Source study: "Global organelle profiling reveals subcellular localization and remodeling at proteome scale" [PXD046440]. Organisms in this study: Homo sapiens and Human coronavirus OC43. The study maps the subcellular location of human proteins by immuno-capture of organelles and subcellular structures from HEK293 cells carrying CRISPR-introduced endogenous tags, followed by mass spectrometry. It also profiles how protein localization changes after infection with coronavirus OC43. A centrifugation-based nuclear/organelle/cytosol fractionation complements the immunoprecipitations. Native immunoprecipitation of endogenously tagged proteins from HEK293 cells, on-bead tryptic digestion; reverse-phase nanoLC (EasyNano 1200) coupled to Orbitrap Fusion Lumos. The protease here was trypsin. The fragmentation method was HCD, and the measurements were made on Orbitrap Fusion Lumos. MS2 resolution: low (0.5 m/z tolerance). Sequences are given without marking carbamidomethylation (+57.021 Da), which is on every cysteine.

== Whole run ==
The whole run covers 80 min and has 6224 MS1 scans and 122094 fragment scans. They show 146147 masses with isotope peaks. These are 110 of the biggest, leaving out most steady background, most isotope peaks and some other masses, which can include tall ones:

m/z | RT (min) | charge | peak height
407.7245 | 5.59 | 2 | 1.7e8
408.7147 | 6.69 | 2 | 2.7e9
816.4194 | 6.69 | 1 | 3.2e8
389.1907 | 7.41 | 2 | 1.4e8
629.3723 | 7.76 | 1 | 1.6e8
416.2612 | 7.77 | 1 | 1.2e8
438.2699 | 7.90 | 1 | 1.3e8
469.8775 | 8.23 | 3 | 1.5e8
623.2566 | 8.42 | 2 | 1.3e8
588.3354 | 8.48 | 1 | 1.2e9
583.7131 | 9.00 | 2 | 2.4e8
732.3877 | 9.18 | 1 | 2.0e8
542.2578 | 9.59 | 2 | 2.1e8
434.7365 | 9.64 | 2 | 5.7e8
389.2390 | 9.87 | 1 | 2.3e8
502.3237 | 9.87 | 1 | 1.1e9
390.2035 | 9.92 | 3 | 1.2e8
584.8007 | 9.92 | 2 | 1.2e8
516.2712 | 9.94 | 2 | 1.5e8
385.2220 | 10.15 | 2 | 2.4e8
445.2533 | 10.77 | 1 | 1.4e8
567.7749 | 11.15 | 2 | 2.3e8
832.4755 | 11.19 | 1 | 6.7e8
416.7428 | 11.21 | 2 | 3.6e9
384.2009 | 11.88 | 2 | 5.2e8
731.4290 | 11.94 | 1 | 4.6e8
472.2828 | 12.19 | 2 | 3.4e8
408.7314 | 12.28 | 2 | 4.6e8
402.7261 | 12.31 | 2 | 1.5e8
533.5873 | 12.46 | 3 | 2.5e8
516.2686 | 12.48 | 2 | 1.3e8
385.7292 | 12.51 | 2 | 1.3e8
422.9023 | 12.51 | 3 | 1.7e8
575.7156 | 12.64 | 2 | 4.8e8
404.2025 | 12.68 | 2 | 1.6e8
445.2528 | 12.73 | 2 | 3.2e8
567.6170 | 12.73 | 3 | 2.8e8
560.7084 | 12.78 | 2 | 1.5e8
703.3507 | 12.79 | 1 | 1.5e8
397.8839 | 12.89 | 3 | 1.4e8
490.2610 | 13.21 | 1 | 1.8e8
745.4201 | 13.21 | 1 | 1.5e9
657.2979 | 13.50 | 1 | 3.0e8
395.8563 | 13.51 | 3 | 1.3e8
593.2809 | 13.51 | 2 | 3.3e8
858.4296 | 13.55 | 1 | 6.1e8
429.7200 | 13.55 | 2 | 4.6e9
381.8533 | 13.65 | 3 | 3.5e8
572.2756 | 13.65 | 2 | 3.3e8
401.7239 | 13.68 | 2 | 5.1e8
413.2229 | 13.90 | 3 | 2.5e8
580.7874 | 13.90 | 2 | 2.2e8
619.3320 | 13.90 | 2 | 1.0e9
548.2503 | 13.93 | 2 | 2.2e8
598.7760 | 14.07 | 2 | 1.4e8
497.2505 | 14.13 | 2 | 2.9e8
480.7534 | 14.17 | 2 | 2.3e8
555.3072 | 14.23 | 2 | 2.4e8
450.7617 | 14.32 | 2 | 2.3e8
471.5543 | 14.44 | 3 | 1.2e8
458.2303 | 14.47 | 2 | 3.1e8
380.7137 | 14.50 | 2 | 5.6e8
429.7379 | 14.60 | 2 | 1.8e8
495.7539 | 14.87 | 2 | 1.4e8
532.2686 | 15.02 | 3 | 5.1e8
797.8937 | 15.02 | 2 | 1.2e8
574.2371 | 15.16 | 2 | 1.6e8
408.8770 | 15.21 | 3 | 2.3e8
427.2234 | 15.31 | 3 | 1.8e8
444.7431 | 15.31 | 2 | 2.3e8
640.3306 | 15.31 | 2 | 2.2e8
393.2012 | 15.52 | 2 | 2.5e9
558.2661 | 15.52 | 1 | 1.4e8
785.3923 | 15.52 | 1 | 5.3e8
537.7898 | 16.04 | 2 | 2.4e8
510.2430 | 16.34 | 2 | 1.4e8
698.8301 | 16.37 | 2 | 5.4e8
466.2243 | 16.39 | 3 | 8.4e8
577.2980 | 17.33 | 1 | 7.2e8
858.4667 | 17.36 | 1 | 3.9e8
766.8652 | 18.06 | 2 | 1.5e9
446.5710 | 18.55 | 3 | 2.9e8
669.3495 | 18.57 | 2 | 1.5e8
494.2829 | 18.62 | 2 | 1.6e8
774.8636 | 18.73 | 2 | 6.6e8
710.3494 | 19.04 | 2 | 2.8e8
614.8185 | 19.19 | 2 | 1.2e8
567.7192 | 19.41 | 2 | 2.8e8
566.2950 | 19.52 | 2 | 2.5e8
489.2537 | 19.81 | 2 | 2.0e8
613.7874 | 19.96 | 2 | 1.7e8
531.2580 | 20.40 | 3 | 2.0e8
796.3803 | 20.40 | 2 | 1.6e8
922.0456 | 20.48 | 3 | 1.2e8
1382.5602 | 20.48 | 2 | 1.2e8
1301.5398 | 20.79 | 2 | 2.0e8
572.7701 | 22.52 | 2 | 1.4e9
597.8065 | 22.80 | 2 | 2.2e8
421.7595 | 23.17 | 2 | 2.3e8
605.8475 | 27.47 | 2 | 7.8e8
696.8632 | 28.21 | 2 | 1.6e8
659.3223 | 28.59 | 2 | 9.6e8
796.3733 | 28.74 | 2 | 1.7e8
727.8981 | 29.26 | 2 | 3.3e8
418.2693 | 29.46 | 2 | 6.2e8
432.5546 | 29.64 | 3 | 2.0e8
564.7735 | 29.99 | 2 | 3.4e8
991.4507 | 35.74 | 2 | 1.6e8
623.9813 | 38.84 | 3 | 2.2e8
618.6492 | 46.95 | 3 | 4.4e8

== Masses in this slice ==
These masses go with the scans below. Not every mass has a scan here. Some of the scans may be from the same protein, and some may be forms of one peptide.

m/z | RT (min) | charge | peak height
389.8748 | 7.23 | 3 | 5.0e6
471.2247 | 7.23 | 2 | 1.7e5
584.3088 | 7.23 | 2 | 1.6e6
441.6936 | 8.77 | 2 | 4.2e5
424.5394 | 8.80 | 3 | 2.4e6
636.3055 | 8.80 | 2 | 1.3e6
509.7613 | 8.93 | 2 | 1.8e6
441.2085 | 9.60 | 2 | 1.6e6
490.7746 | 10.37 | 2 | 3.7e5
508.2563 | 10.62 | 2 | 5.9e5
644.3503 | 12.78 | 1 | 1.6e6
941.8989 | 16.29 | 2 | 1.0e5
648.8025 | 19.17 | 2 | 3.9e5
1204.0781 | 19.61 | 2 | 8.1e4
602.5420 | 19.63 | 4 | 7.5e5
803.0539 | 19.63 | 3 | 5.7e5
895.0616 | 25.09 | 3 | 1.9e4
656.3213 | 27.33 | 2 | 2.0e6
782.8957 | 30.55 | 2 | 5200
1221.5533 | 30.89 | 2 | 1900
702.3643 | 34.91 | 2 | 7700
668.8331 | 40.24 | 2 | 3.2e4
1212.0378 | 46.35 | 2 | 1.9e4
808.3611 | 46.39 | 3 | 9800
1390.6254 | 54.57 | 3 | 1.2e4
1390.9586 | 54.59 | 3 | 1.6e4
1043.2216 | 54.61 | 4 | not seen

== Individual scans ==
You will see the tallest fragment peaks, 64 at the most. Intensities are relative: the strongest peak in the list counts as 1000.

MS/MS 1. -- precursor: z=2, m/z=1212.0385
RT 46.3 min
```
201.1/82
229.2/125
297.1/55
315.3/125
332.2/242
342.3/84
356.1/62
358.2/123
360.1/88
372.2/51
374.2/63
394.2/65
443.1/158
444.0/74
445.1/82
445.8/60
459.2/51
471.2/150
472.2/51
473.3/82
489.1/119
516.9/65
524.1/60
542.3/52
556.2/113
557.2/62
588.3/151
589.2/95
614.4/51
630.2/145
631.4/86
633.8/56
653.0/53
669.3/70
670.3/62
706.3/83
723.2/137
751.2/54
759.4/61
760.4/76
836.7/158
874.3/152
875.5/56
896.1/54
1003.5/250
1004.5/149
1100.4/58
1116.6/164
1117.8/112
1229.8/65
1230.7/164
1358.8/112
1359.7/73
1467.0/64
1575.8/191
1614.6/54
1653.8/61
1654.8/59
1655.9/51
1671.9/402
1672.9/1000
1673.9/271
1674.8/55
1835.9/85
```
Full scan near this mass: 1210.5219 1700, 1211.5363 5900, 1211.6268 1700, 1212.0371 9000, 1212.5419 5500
Annotation:
ion	m/z
y3	332.2
y6	631.4
y7	760.4
y8	875.5
y9	1004.5
y11	1230.7
y14	1575.8
y15	1672.9
y16	1835.9
b2	229.2
b3	358.2
b4	473.3
b5	588.3
b6	751.2
y3-NH3	315.3
y6-NH3	614.4
a6	723.2
a2 or y2-NH3	201.1
y15 iso1	1673.9
Suggested sequence: VEEDDYPSEELLEDEN(deam)AINAK
Est. probability: 60%
Other possibilities: VEEDDYPSEELLEDENAINAK isolated at M+1 - 15%

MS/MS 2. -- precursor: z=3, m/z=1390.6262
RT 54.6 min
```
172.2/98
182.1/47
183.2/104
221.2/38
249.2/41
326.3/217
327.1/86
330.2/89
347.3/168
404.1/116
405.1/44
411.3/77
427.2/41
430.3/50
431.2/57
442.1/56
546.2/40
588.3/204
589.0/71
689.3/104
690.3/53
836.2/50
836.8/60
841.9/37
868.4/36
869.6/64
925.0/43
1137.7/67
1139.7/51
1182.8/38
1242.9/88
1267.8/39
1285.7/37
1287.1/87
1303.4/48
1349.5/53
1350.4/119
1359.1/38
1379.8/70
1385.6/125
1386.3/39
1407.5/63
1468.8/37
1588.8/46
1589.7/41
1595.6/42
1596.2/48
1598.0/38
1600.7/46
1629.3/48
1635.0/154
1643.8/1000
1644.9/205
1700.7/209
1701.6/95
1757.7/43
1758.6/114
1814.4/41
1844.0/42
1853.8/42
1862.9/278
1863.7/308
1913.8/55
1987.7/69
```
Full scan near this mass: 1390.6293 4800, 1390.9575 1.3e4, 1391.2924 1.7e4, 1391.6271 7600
Annotation:
ion	m/z
y3	404.1
y5	588.3
y6	689.3
y10	1137.7
y12	1379.8
b3	347.3
b2-H2O	182.1
b2-NH3	183.2
b3-NH3	330.2
b4-H2O	430.3
b4-NH3	431.2
b8-NH3	869.6
a2	172.2
y3 iso1	405.1
y6 iso1	690.3
Suggested sequence: QAFTPIDLPCGSADESPAGDRECQTSLETSIFTPSPCK
Est. probability: 60%

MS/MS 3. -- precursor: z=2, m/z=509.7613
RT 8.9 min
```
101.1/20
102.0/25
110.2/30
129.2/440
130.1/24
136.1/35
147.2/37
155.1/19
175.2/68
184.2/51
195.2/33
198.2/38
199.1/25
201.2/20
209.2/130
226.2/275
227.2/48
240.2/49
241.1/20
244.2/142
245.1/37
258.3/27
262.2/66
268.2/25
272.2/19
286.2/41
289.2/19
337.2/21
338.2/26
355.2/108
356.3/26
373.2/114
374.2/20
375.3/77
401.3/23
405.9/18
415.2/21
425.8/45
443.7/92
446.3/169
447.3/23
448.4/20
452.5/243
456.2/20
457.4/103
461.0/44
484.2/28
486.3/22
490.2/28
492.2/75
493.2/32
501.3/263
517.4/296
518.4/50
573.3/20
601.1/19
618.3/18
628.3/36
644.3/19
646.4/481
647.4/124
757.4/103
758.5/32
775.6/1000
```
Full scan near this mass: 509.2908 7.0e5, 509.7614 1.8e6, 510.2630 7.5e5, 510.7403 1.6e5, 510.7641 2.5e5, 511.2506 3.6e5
Annotation:
ion	m/z
y1	175.2
y2	262.2
y3	375.3
y4	446.3
y5	517.4
y6	646.4
y7	775.6
y8++	452.5
b2	244.2
b3	373.2
b5	573.3
b6	644.3
b7	757.4
y6-H2O	628.3
b2-H2O	226.2
b3-H2O	355.2
b4-H2O	484.2
b3 iso1	374.2
y4 iso1	447.3
y5 iso1	518.4
y6 iso1	647.4
b7 iso1	758.5
Suggested sequence: DKEEAAISR
Est. probability: 99%

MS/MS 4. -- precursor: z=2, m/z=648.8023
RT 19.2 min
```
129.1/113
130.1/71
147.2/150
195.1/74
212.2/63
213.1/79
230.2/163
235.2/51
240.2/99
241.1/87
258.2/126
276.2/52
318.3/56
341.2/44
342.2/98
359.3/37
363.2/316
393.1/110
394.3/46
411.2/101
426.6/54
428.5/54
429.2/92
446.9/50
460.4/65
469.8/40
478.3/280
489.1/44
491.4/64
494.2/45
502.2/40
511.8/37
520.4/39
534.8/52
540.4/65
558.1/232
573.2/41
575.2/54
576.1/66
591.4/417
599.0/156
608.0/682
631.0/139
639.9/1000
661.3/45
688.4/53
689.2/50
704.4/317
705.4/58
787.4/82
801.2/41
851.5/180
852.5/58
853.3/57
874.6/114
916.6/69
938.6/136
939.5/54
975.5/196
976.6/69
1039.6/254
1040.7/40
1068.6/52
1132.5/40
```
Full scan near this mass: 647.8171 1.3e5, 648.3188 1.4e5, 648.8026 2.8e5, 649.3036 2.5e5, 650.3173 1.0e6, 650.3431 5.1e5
Annotation:
ion	m/z
y1	147.2
y2	276.2
y3	363.2
y4	478.3
y5	591.4
y6	704.4
y7	851.5
y8	938.6
y8++	469.8
y9	1039.6
y9++	520.4
b2	258.2
b3	359.3
y1-H2O	129.1
b2-H2O	240.2
b3-H2O	341.2
b3-NH3	342.2
b4-NH3	429.2
b5-H2O	575.2
b6-H2O	688.4
b8-H2O	916.6
b10-H2O	1132.5
a2	230.2
parent-H2O++	639.9
y6 iso1	705.4
y7 iso1	852.5
y8 iso1	939.5
y9 iso1	1040.7
Suggested sequence: QETSM(ox)ILDSEK
Est. probability: 99%

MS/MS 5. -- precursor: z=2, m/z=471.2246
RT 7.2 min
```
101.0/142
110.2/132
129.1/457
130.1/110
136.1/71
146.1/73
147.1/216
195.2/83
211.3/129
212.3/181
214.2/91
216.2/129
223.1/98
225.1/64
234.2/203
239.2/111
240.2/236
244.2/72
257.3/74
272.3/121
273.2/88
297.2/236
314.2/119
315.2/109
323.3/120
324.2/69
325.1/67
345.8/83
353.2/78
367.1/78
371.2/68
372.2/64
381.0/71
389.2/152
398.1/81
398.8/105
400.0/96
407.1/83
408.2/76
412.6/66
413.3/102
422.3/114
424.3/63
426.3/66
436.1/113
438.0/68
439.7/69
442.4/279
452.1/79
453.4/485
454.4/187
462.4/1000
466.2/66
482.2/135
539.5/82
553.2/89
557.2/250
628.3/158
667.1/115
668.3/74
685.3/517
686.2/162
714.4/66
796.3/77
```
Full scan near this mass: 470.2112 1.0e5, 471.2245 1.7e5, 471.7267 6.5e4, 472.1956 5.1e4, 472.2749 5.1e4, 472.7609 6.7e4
Annotation:
ion	m/z
y1	147.1
y2	234.2
y3	371.2
y5	557.2
y6	628.3
y7	685.3
y8++	407.1
b3	314.2
y1-H2O	129.1
y3-H2O	353.2
y4-H2O	424.3
y8-NH3	796.3
b2-H2O	239.2
b4-H2O	367.1
b5-H2O	482.2
b6-H2O	553.2
a1	101.0
parent-H2O++	462.4
imm. H	110.2
y7 iso1	686.2
Suggested sequence: QQGADAHSK
Est. probability: 99%

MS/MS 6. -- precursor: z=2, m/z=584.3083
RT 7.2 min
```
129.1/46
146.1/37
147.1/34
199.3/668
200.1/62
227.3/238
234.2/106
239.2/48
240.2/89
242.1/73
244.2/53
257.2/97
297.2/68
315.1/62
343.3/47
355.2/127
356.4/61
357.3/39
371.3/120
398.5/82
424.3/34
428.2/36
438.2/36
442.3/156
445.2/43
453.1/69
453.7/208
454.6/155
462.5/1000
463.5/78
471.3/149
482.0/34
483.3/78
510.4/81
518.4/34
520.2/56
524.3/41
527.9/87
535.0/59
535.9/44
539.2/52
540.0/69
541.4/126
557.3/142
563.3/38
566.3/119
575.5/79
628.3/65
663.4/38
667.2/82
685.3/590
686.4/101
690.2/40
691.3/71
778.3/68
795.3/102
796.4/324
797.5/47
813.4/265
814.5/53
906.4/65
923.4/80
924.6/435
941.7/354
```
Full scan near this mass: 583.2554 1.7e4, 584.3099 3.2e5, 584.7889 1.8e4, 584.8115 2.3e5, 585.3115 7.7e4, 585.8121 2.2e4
Against scan 5, this peptide measures about 226.17 Da heavier. The two peak together, so the shorter may have broken off the longer in the ion source. Shared peaks include that scan's y1, y2, y3, y5, y6 and y7.
Annotation:
ion	m/z
y1	147.1
y2	234.2
y3	371.3
y4	442.3
y5	557.3
y6	628.3
y7	685.3
y7++	343.3
y8	813.4
y9	941.7
y9++	471.3
y10++	527.9
b2	227.3
b3	355.2
b4	483.3
y1-H2O	129.1
y4-H2O	424.3
y5-H2O	539.2
y8-NH3	796.4
y9-H2O	923.4
a2	199.3
y7 iso1	686.4
y8 iso1	814.5
Suggested sequence: LIQQGADAHSK
Est. probability: 99%

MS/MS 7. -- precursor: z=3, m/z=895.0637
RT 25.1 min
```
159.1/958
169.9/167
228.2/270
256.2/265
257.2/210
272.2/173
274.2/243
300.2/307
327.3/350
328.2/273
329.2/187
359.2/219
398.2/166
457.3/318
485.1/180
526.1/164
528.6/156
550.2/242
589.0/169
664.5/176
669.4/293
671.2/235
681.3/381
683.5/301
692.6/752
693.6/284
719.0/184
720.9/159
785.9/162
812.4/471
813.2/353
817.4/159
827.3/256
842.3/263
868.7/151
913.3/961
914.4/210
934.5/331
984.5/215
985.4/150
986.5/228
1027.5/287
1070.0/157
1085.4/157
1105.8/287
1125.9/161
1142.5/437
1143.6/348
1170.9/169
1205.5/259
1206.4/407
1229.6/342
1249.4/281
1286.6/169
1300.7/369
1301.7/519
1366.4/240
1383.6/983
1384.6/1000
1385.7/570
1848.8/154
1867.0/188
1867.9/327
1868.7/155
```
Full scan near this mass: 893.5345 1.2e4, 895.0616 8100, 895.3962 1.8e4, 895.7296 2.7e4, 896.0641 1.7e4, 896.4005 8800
Annotation:
ion	m/z
y5	550.2
y6	681.3
y7	812.4
y8	913.3
y8++	457.3
y10	1085.4
y11	1142.5
y12	1229.6
y13	1286.6
y14	1383.6
y14++	692.6
y22++	1070.0
y23++	1105.8
y25++	1205.5
y26++	1249.4
b2	274.2
b8	817.4
b13	1300.7
y14-H2O++	683.5
y19-H2O	1848.8
b2-H2O	256.2
b15-H2O++	719.0
y9 or b10-NH3	984.5
imm. W	159.1
y11 iso1	1143.6
y14 iso1	1384.6
Suggested sequence: WSAEASGKPSPSDPGSGTATMMNSSSR
Est. probability: 99%

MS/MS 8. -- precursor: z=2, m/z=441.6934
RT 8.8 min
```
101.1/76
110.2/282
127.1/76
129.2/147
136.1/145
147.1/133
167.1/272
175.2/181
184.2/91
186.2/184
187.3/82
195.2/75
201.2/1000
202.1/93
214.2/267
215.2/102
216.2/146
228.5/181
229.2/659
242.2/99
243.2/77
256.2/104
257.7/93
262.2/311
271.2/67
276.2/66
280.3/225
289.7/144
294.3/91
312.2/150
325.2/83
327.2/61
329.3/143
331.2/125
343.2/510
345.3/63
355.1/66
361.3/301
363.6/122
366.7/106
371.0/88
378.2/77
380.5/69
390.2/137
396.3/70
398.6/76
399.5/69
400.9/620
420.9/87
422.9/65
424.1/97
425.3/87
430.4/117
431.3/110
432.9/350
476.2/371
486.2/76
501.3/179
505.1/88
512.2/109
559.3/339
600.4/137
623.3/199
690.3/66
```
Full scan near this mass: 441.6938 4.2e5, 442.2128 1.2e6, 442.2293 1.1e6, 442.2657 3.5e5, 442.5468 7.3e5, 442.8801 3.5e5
Annotation:
ion	m/z
y1	175.2
y2	262.2
y3	361.3
y4	476.2
y5	623.3
y5++	312.2
b2-H2O	242.2
b3-NH3	390.2
b6-H2O	690.3
a1	101.1
parent-H2O++	432.9
Suggested sequence: QMM(ox)DVSR
Est. probability: 99%

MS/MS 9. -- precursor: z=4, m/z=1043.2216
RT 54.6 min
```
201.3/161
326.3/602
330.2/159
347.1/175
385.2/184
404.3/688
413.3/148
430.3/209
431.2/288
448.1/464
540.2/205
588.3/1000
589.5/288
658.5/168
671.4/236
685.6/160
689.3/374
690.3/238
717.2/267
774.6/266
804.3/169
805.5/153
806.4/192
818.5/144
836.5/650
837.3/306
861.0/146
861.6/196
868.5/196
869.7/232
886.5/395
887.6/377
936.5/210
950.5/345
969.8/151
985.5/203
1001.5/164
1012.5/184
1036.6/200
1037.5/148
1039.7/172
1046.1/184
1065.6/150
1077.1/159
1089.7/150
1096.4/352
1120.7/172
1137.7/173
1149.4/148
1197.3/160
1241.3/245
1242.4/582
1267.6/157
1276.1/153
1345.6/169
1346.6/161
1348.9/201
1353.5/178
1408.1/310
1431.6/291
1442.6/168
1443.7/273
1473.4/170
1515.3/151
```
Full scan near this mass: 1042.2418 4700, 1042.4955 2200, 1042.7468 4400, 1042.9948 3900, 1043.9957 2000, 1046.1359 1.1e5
Annotation:
ion	m/z
y3	404.3
y5	588.3
y6	689.3
y7	836.5
y9	1036.6
y10	1137.7
y22++	1241.3
y26++	1442.6
b3	347.1
b4	448.1
b6	658.5
b8	886.5
y6-H2O	671.4
b4-H2O	430.3
b4-NH3	431.2
b8-H2O	868.5
b27-H2O++	1443.7
y5 iso1	589.5
y9 iso1	1037.5
Suggested sequence: QAFTPIDLPCGSADESPAGDRECQTSLETSIFTPSPCK
Est. probability: 90%

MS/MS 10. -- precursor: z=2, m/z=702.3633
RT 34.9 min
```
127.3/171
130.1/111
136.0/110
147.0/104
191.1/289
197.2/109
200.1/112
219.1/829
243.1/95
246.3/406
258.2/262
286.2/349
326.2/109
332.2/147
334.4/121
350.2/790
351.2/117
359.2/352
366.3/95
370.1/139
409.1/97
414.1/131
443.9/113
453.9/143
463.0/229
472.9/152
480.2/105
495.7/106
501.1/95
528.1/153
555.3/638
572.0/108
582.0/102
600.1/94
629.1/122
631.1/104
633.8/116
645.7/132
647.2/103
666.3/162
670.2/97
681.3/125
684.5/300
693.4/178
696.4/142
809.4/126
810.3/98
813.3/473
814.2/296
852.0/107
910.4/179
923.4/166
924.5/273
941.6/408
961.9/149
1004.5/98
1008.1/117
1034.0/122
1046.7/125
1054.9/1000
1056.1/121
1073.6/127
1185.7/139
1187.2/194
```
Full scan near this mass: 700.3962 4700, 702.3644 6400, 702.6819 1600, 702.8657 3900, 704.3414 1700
Annotation:
ion	m/z
y1	147.0
y2	246.3
y3	359.2
y5	555.3
y6	684.5
y7	813.3
y8	941.6
y9	1054.9
y9++	528.1
y10	1185.7
y11++	629.1
b2	219.1
b3	350.2
b4	463.0
y1-NH3	130.1
y8-NH3	924.5
b3-H2O	332.2
a2	191.1
parent-H2O++	693.4
b3 iso1	351.2
y7 iso1	814.2
Suggested sequence: M(ox)AMLQEEPVIVK
Est. probability: 98%

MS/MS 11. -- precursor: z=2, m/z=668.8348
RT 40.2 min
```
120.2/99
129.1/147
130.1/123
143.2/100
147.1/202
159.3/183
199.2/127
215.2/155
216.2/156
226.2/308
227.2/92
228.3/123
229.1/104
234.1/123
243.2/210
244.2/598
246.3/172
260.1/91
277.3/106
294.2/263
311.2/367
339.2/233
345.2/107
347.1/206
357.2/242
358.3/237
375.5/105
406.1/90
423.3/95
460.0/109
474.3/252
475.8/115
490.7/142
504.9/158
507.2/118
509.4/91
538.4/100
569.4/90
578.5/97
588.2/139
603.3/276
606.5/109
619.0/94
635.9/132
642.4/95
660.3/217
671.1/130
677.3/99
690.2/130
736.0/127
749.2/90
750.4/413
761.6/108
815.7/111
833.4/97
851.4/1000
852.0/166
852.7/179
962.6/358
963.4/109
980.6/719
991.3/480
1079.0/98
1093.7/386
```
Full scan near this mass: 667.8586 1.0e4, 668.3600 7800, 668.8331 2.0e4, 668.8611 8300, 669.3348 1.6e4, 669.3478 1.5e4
Annotation:
ion	m/z
y1	147.1
y2	246.3
y3	345.2
y4	474.3
y5	603.3
y6	750.4
y7	851.4
y8	980.6
y9	1093.7
b2	244.2
b3	357.2
y1-H2O	129.1
b2-H2O	226.2
b3-H2O	339.2
b5-H2O	569.4
a2	216.2
imm. F	120.2
Suggested sequence: ENLETFEEVVK
Est. probability: 99%

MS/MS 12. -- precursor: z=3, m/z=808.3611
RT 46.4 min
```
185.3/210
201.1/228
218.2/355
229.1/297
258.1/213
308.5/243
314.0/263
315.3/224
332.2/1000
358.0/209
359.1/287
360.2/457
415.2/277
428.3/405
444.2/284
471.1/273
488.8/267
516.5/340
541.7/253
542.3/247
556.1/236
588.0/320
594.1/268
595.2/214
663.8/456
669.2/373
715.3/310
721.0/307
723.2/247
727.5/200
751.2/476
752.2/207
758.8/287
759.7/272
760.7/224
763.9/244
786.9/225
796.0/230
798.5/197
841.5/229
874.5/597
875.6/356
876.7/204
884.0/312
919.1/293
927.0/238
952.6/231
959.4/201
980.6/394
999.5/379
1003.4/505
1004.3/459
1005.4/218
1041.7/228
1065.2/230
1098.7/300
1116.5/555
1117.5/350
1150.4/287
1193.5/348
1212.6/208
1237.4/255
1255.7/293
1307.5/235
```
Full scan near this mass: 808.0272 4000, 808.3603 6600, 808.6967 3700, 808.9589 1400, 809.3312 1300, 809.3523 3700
Annotation:
ion	m/z
y2	218.2
y3	332.2
y5	516.5
y8	874.5
y9	1003.4
y10	1116.5
b2	229.1
b3	358.0
b6	751.2
b10	1193.5
y11-NH3	1212.6
b17-H2O++	980.6
a2 or y2-NH3	201.1
b6 iso1	752.2
y8 iso1	875.6
y10 iso1	1117.5
Suggested sequence: VEEDDYPSEELLEDENAINAK isolated at M+1
Est. probability: 60%
Other possibilities: VEEDDYPSEELLEDEN(deam)AINAK - 25%

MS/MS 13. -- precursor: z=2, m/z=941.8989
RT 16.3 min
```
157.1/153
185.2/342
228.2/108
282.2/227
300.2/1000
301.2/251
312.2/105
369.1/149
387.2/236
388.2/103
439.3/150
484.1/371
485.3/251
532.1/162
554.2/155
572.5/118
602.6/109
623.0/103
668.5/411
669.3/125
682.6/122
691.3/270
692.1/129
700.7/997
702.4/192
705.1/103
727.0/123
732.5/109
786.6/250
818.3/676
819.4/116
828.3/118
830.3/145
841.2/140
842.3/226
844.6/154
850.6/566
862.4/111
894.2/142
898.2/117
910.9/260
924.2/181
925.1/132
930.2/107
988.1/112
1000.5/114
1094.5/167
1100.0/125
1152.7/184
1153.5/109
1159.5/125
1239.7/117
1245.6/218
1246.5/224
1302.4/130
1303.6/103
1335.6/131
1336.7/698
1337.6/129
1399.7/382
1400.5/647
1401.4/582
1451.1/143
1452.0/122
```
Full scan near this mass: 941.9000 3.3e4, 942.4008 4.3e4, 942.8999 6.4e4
Annotation:
ion	m/z
y7	828.3
y9	1000.5
y12	1245.6
y13	1302.4
y14	1399.7
y14++	700.7
b2	185.2
b3	282.2
b4	369.1
b5	484.1
a2 or y1-H2O	157.1
y13 iso1	1303.6
Suggested sequence: PSPSDPGSGTATM(ox)MNSSSR
Est. probability: 50%
Other possibilities: PSPSDPGSGTATMM(ox)NSSSR - 40%

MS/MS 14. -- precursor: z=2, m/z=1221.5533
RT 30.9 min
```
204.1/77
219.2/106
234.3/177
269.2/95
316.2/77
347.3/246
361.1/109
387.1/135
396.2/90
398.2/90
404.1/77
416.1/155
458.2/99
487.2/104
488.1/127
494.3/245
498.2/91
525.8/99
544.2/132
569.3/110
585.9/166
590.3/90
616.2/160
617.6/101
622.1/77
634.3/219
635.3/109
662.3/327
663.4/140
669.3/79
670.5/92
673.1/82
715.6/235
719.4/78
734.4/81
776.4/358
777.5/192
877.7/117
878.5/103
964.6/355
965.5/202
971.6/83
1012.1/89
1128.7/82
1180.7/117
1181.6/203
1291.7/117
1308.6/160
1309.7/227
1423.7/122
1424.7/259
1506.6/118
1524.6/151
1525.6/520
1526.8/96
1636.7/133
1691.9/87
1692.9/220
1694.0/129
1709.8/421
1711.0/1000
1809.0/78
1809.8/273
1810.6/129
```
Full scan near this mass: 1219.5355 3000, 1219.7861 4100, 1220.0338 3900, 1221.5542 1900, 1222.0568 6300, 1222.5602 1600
Annotation:
ion	m/z
y2	234.3
y4	494.3
y6	662.3
y7	719.4
y8	776.4
y9	877.7
y10	964.6
y12	1180.7
y13	1308.6
y14	1423.7
y15	1524.6
y17	1709.8
y18	1809.0
b2	219.2
b4	404.1
b6	634.3
y15-H2O	1506.6
b4-NH3	387.1
b5-H2O	487.2
b5-NH3	488.1
b6-H2O	616.2
y3 or b3	347.3
b6 iso1	635.3
y6 iso1	663.4
y8 iso1	777.5
y10 iso1	965.5
Suggested sequence: AM(ox)QGTEVGQTDQTDSTGGPAFLSK
Est. probability: 99%

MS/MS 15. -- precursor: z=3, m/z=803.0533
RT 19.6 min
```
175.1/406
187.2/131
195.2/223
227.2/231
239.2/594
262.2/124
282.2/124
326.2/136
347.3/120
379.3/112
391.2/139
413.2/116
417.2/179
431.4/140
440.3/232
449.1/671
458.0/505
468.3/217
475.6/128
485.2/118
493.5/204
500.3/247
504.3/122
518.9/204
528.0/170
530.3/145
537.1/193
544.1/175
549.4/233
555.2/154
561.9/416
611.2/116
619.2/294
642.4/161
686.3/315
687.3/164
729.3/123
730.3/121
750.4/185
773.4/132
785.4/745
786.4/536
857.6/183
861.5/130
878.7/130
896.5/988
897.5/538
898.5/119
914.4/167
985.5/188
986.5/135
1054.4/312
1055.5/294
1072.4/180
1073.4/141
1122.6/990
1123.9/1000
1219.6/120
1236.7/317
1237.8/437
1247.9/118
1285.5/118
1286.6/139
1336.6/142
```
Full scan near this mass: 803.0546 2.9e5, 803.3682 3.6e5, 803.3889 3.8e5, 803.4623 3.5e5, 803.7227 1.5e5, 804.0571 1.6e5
Annotation:
ion	m/z
y2	262.2
y5	549.4
y6	686.3
y8	896.5
y8++	449.1
y10	1122.6
y10++	561.9
y11	1236.7
b2	239.2
b3	326.2
b5	468.3
b6	555.2
b7	642.4
b8	729.3
b10	914.4
b10++	458.0
b11	985.5
b11++	493.5
b12	1072.4
b12++	537.1
b14	1285.5
b18++	861.5
b12-H2O++	528.0
y6 iso1	687.3
y8 iso1	897.5
b11 iso1	986.5
b12 iso1	1073.4
Suggested sequence: THSAASSSQGASVNPEPLHSSLDK
Est. probability: 99%

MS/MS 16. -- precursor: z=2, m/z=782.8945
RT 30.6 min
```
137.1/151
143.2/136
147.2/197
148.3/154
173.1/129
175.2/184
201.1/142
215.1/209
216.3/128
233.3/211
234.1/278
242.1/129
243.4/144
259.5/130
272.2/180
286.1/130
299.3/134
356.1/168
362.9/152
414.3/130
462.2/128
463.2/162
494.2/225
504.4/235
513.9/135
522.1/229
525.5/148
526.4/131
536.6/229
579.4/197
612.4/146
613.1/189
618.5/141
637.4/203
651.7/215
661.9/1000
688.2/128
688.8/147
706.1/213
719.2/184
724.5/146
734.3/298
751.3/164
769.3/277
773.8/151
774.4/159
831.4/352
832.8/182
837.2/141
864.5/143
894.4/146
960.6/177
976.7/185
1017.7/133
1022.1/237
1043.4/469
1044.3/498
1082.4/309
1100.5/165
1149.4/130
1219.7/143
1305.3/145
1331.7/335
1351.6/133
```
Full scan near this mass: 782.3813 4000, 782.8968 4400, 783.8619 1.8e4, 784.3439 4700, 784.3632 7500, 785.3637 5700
Annotation:
ion	m/z
y2	234.1
y7	831.4
y9	1043.4
b3	272.2
b12	1331.7
a2	143.2
a5	494.2
b5 or y9++	522.1
y6 or b7	734.3
parent-H2O++	773.8
Suggested sequence: LGTIHPDPEIEESK
Est. probability: 99%

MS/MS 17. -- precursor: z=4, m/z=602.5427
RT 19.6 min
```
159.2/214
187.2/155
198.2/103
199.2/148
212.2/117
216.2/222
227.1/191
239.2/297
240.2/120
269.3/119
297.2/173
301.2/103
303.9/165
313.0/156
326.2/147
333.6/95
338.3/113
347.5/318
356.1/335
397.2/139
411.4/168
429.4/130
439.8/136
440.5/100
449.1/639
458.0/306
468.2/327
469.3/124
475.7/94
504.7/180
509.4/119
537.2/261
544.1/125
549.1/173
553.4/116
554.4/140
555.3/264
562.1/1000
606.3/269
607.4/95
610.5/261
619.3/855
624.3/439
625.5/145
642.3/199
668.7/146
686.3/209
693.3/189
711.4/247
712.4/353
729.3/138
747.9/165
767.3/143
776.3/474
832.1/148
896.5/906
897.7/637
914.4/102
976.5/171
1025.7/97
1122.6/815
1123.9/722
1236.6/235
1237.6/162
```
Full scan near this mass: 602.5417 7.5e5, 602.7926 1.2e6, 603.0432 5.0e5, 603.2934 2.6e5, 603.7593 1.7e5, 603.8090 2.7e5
Same neutral mass as scan 15, in a different charge state and at about the same time. Recurring here: that scan's b8, b10, b10++, y6, y8, y10, y10++ and y11.
Annotation:
ion	m/z
y6	686.3
y8	896.5
y9	1025.7
y10	1122.6
y10++	562.1
y11	1236.6
y12++	668.7
y15++	776.3
b2	239.2
b3	326.2
b4	397.2
b4++	199.2
b5	468.2
b6	555.3
b7	642.3
b8	729.3
b9++	429.4
b10	914.4
b10++	458.0
b7-H2O	624.3
b8-H2O	711.4
b6-H2O or b12++	537.2
b5 iso1	469.3
b7-H2O iso1	625.5
y8 iso1	897.7
y11 iso1	1237.6
Suggested sequence: THSAASSSQGASVNPEPLHSSLDK
Est. probability: 99%

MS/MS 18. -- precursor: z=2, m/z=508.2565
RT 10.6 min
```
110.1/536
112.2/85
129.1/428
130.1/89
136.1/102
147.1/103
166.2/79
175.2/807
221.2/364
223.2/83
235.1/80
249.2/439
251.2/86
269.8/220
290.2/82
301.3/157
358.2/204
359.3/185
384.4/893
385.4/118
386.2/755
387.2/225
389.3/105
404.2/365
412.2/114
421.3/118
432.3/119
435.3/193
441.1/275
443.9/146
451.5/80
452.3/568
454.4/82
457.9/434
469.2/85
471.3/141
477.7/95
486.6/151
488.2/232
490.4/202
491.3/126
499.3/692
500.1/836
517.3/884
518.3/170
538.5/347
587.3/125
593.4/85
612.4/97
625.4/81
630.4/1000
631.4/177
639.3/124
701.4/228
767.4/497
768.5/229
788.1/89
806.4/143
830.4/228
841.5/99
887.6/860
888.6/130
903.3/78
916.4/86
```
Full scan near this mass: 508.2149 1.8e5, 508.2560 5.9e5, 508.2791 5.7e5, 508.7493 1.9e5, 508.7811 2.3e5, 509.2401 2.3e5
Annotation:
ion	m/z
y1	175.2
y2	290.2
y3	404.2
y4	517.3
y5	630.4
y6	767.4
y6++	384.4
b1	112.2
b2	249.2
b3	386.2
b7	841.5
a2	221.2
a3	358.2
a4	471.3
b5 or y5-H2O	612.4
imm. H	110.1
y4 iso1	518.3
y5 iso1	631.4
y6 iso1	768.5
Suggested sequence: (pyro)-QHHLLNDR
Est. probability: 99%

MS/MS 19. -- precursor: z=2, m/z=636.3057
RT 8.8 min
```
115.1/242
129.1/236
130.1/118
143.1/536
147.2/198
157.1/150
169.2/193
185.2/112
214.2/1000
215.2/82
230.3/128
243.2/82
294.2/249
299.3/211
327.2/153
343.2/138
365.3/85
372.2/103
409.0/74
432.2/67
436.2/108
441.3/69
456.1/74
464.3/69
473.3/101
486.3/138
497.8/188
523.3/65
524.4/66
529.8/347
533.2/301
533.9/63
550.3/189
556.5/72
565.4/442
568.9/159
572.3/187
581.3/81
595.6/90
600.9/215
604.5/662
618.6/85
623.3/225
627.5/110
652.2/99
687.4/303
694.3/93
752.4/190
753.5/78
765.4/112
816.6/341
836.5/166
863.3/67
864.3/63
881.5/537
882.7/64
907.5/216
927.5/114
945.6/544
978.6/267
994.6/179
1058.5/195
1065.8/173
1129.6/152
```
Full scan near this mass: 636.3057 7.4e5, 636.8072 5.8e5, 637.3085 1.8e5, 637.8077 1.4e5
Annotation:
ion	m/z
y1	147.2
y2	294.2
y3	365.3
y4	436.2
y5	550.3
y6	687.4
y7	816.6
y7++	409.0
y8	945.6
y8++	473.3
y9	1058.5
y9++	529.8
y10	1129.6
y10++	565.4
y11++	600.9
b2	143.1
b3	214.2
b4	327.2
b8	836.5
b9	907.5
b10	978.6
y1-H2O	129.1
y8-H2O	927.5
y8-H2O++	464.3
y10-H2O++	556.5
a2	115.1
a4	299.3
parent-H2O++	627.5
Suggested sequence: AAALEEHNAAM(ox)K
Est. probability: 99%

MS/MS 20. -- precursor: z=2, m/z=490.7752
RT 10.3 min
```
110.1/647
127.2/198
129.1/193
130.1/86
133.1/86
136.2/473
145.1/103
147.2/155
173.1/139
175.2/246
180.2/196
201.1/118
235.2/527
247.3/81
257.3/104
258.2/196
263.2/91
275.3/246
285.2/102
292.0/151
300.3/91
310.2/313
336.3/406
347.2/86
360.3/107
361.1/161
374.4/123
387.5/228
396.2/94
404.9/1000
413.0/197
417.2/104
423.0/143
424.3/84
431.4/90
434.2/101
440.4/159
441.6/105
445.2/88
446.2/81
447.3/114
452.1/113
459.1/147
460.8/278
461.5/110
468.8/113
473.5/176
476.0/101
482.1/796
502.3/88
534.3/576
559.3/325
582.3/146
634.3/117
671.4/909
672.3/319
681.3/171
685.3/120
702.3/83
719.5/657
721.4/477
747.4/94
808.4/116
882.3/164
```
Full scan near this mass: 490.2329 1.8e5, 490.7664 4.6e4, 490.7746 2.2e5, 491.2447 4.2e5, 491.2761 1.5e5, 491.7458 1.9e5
Annotation:
ion	m/z
y1	175.2
y4	534.3
y5	671.4
y5++	336.3
y6	808.4
y6++	404.9
y7++	440.4
b2	173.1
b3	310.2
b4	447.3
a2	145.1
parent-H2O++	482.1
imm. H	110.1
y5 iso1	672.3
Suggested sequence: TAHHFVIR
Est. probability: 99%

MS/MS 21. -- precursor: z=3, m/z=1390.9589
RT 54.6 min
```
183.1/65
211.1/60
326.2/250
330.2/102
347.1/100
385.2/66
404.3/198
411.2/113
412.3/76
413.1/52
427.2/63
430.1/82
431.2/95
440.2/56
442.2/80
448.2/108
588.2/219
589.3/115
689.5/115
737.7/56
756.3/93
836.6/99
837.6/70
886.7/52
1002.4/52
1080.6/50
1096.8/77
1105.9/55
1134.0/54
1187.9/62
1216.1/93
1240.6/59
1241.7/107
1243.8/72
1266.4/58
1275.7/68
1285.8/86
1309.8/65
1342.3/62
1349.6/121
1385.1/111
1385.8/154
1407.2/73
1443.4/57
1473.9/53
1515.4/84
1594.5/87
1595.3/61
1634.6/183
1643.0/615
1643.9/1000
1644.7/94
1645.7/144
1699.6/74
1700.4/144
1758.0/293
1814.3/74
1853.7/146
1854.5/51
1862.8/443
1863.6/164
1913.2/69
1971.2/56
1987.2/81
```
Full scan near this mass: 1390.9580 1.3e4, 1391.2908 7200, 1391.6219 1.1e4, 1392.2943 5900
Compared with scan 9, the neutral mass is about 1.00 Da heavier. Recurring here: scan 9's b3, b4, b8, y3, y5, y6, y7 and y22++.
Annotation:
ion	m/z
y3	404.3
y5	588.2
y6	689.5
y7	836.6
y22++	1241.7
y24++	1349.6
y25++	1407.2
y29++	1594.5
y30++	1643.0
y31++	1699.6
y35++	1913.2
y35+++	1275.7
b3	347.1
b4	448.2
b8	886.7
b14	1473.9
b2-NH3	183.1
b3-NH3	330.2
b4-H2O	430.1
b4-NH3	431.2
b7-NH3	756.3
y30-H2O++ or y30-NH3++	1634.6
y34-H2O++ or y34-NH3++	1853.7
parent-H2O+++	1385.1
Suggested sequence: QAFTPIDLPCGSADESPAGDRECQ(deam)TSLETSIFTPSPCK
Est. probability: 70%
Other possibilities: QAFTPIDLPCGSADESPAGDRECQTSLETSIFTPSPCK isolated at M+1 - 5%

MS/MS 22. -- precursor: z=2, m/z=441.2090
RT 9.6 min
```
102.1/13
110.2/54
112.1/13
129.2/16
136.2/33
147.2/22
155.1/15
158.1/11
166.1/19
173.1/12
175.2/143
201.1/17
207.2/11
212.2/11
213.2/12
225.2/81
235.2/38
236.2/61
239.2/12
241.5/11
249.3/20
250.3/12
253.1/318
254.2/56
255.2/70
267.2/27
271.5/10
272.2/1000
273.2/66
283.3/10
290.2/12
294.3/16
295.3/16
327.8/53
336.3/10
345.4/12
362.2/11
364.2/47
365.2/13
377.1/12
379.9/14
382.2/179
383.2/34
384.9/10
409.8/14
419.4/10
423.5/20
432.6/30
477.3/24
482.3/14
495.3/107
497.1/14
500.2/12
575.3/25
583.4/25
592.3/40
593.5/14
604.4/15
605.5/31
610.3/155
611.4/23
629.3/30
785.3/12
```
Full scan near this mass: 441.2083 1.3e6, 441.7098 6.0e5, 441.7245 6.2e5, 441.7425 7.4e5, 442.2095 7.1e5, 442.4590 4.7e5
Annotation:
ion	m/z
y1	175.2
y2	272.2
y5	629.3
b2	253.1
b3	382.2
b4	495.3
b5	610.3
y2-NH3	255.2
b2-H2O	235.2
b3-H2O	364.2
b4-H2O	477.3
b5-H2O	592.3
a2	225.2
imm. H	110.2
b3-H2O iso1	365.2
b3 iso1	383.2
Suggested sequence: DHELDPR
Est. probability: 99%

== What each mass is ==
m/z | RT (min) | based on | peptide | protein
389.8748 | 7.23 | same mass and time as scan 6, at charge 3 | LIQQGADAHSK | TSC1
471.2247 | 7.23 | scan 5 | QQGADAHSK | TSC1
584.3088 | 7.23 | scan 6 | LIQQGADAHSK | TSC1
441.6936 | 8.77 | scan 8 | QMM(ox)DVSR | MIA3
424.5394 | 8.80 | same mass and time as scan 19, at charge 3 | AAALEEHNAAM(ox)K | TSC1
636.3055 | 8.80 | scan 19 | AAALEEHNAAM(ox)K | TSC1
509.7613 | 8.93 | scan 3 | DKEEAAISR | TSC1
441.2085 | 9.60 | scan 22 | DHELDPR | TSC1
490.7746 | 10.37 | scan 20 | TAHHFVIR | TSC1
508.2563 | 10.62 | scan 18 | (pyro)-QHHLLNDR | TSC1
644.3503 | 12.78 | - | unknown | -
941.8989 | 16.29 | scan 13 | PSPSDPGSGTATM(ox)MNSSSR (site uncertain) | MIA3
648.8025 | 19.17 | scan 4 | QETSM(ox)ILDSEK | MIA3
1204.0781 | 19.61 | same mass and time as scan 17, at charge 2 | THSAASSSQGASVNPEPLHSSLDK | TSC1
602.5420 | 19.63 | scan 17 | THSAASSSQGASVNPEPLHSSLDK | TSC1
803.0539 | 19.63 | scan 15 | THSAASSSQGASVNPEPLHSSLDK | TSC1
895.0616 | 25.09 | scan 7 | WSAEASGKPSPSDPGSGTATMMNSSSR | MIA3
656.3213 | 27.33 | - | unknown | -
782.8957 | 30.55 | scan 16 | LGTIHPDPEIEESK | MIA3
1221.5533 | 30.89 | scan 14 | AM(ox)QGTEVGQTDQTDSTGGPAFLSK | MIA3
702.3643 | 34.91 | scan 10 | M(ox)AMLQEEPVIVK | MIA3
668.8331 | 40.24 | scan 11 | ENLETFEEVVK | TSC1
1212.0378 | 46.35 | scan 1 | VEEDDYPSEELLEDEN(deam)AINAK (uncertain) | MIA3, if the peptide is right
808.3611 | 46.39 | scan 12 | VEEDDYPSEELLEDENAINAK isolated at M+1 (uncertain) | MIA3
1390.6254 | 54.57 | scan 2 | QAFTPIDLPCGSADESPAGDRECQTSLETSIFTPSPCK (uncertain) | TSC1, if the peptide is right
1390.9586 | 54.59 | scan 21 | QAFTPIDLPCGSADESPAGDRECQ(deam)TSLETSIFTPSPCK (uncertain) | TSC1, if the peptide is right
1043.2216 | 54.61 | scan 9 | QAFTPIDLPCGSADESPAGDRECQTSLETSIFTPSPCK | TSC1

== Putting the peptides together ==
- Scans 3, 5, 6, 9, 11, 15, 17, 18, 19, 20 and 22: 10 peptides of Hamartin (TSC1, Q92574). These scans cover residues 211-221, 239-245, 435-442, 476-484, 519-542, 550-587, 615-622, 652-662 and 726-737 of its 1164 residues. Scans 2 and 21 may belong here too.
- Scans 4, 7, 8, 10, 12, 13, 14 and 16: 8 peptides of Transport and Golgi organization protein 1 homolog (MIA3, Q5JRA6). These scans cover residues 696-740, 766-790, 1453-1459, 1633-1644 and 1716-1742 of its 1907 residues. Scan 1 may belong here too.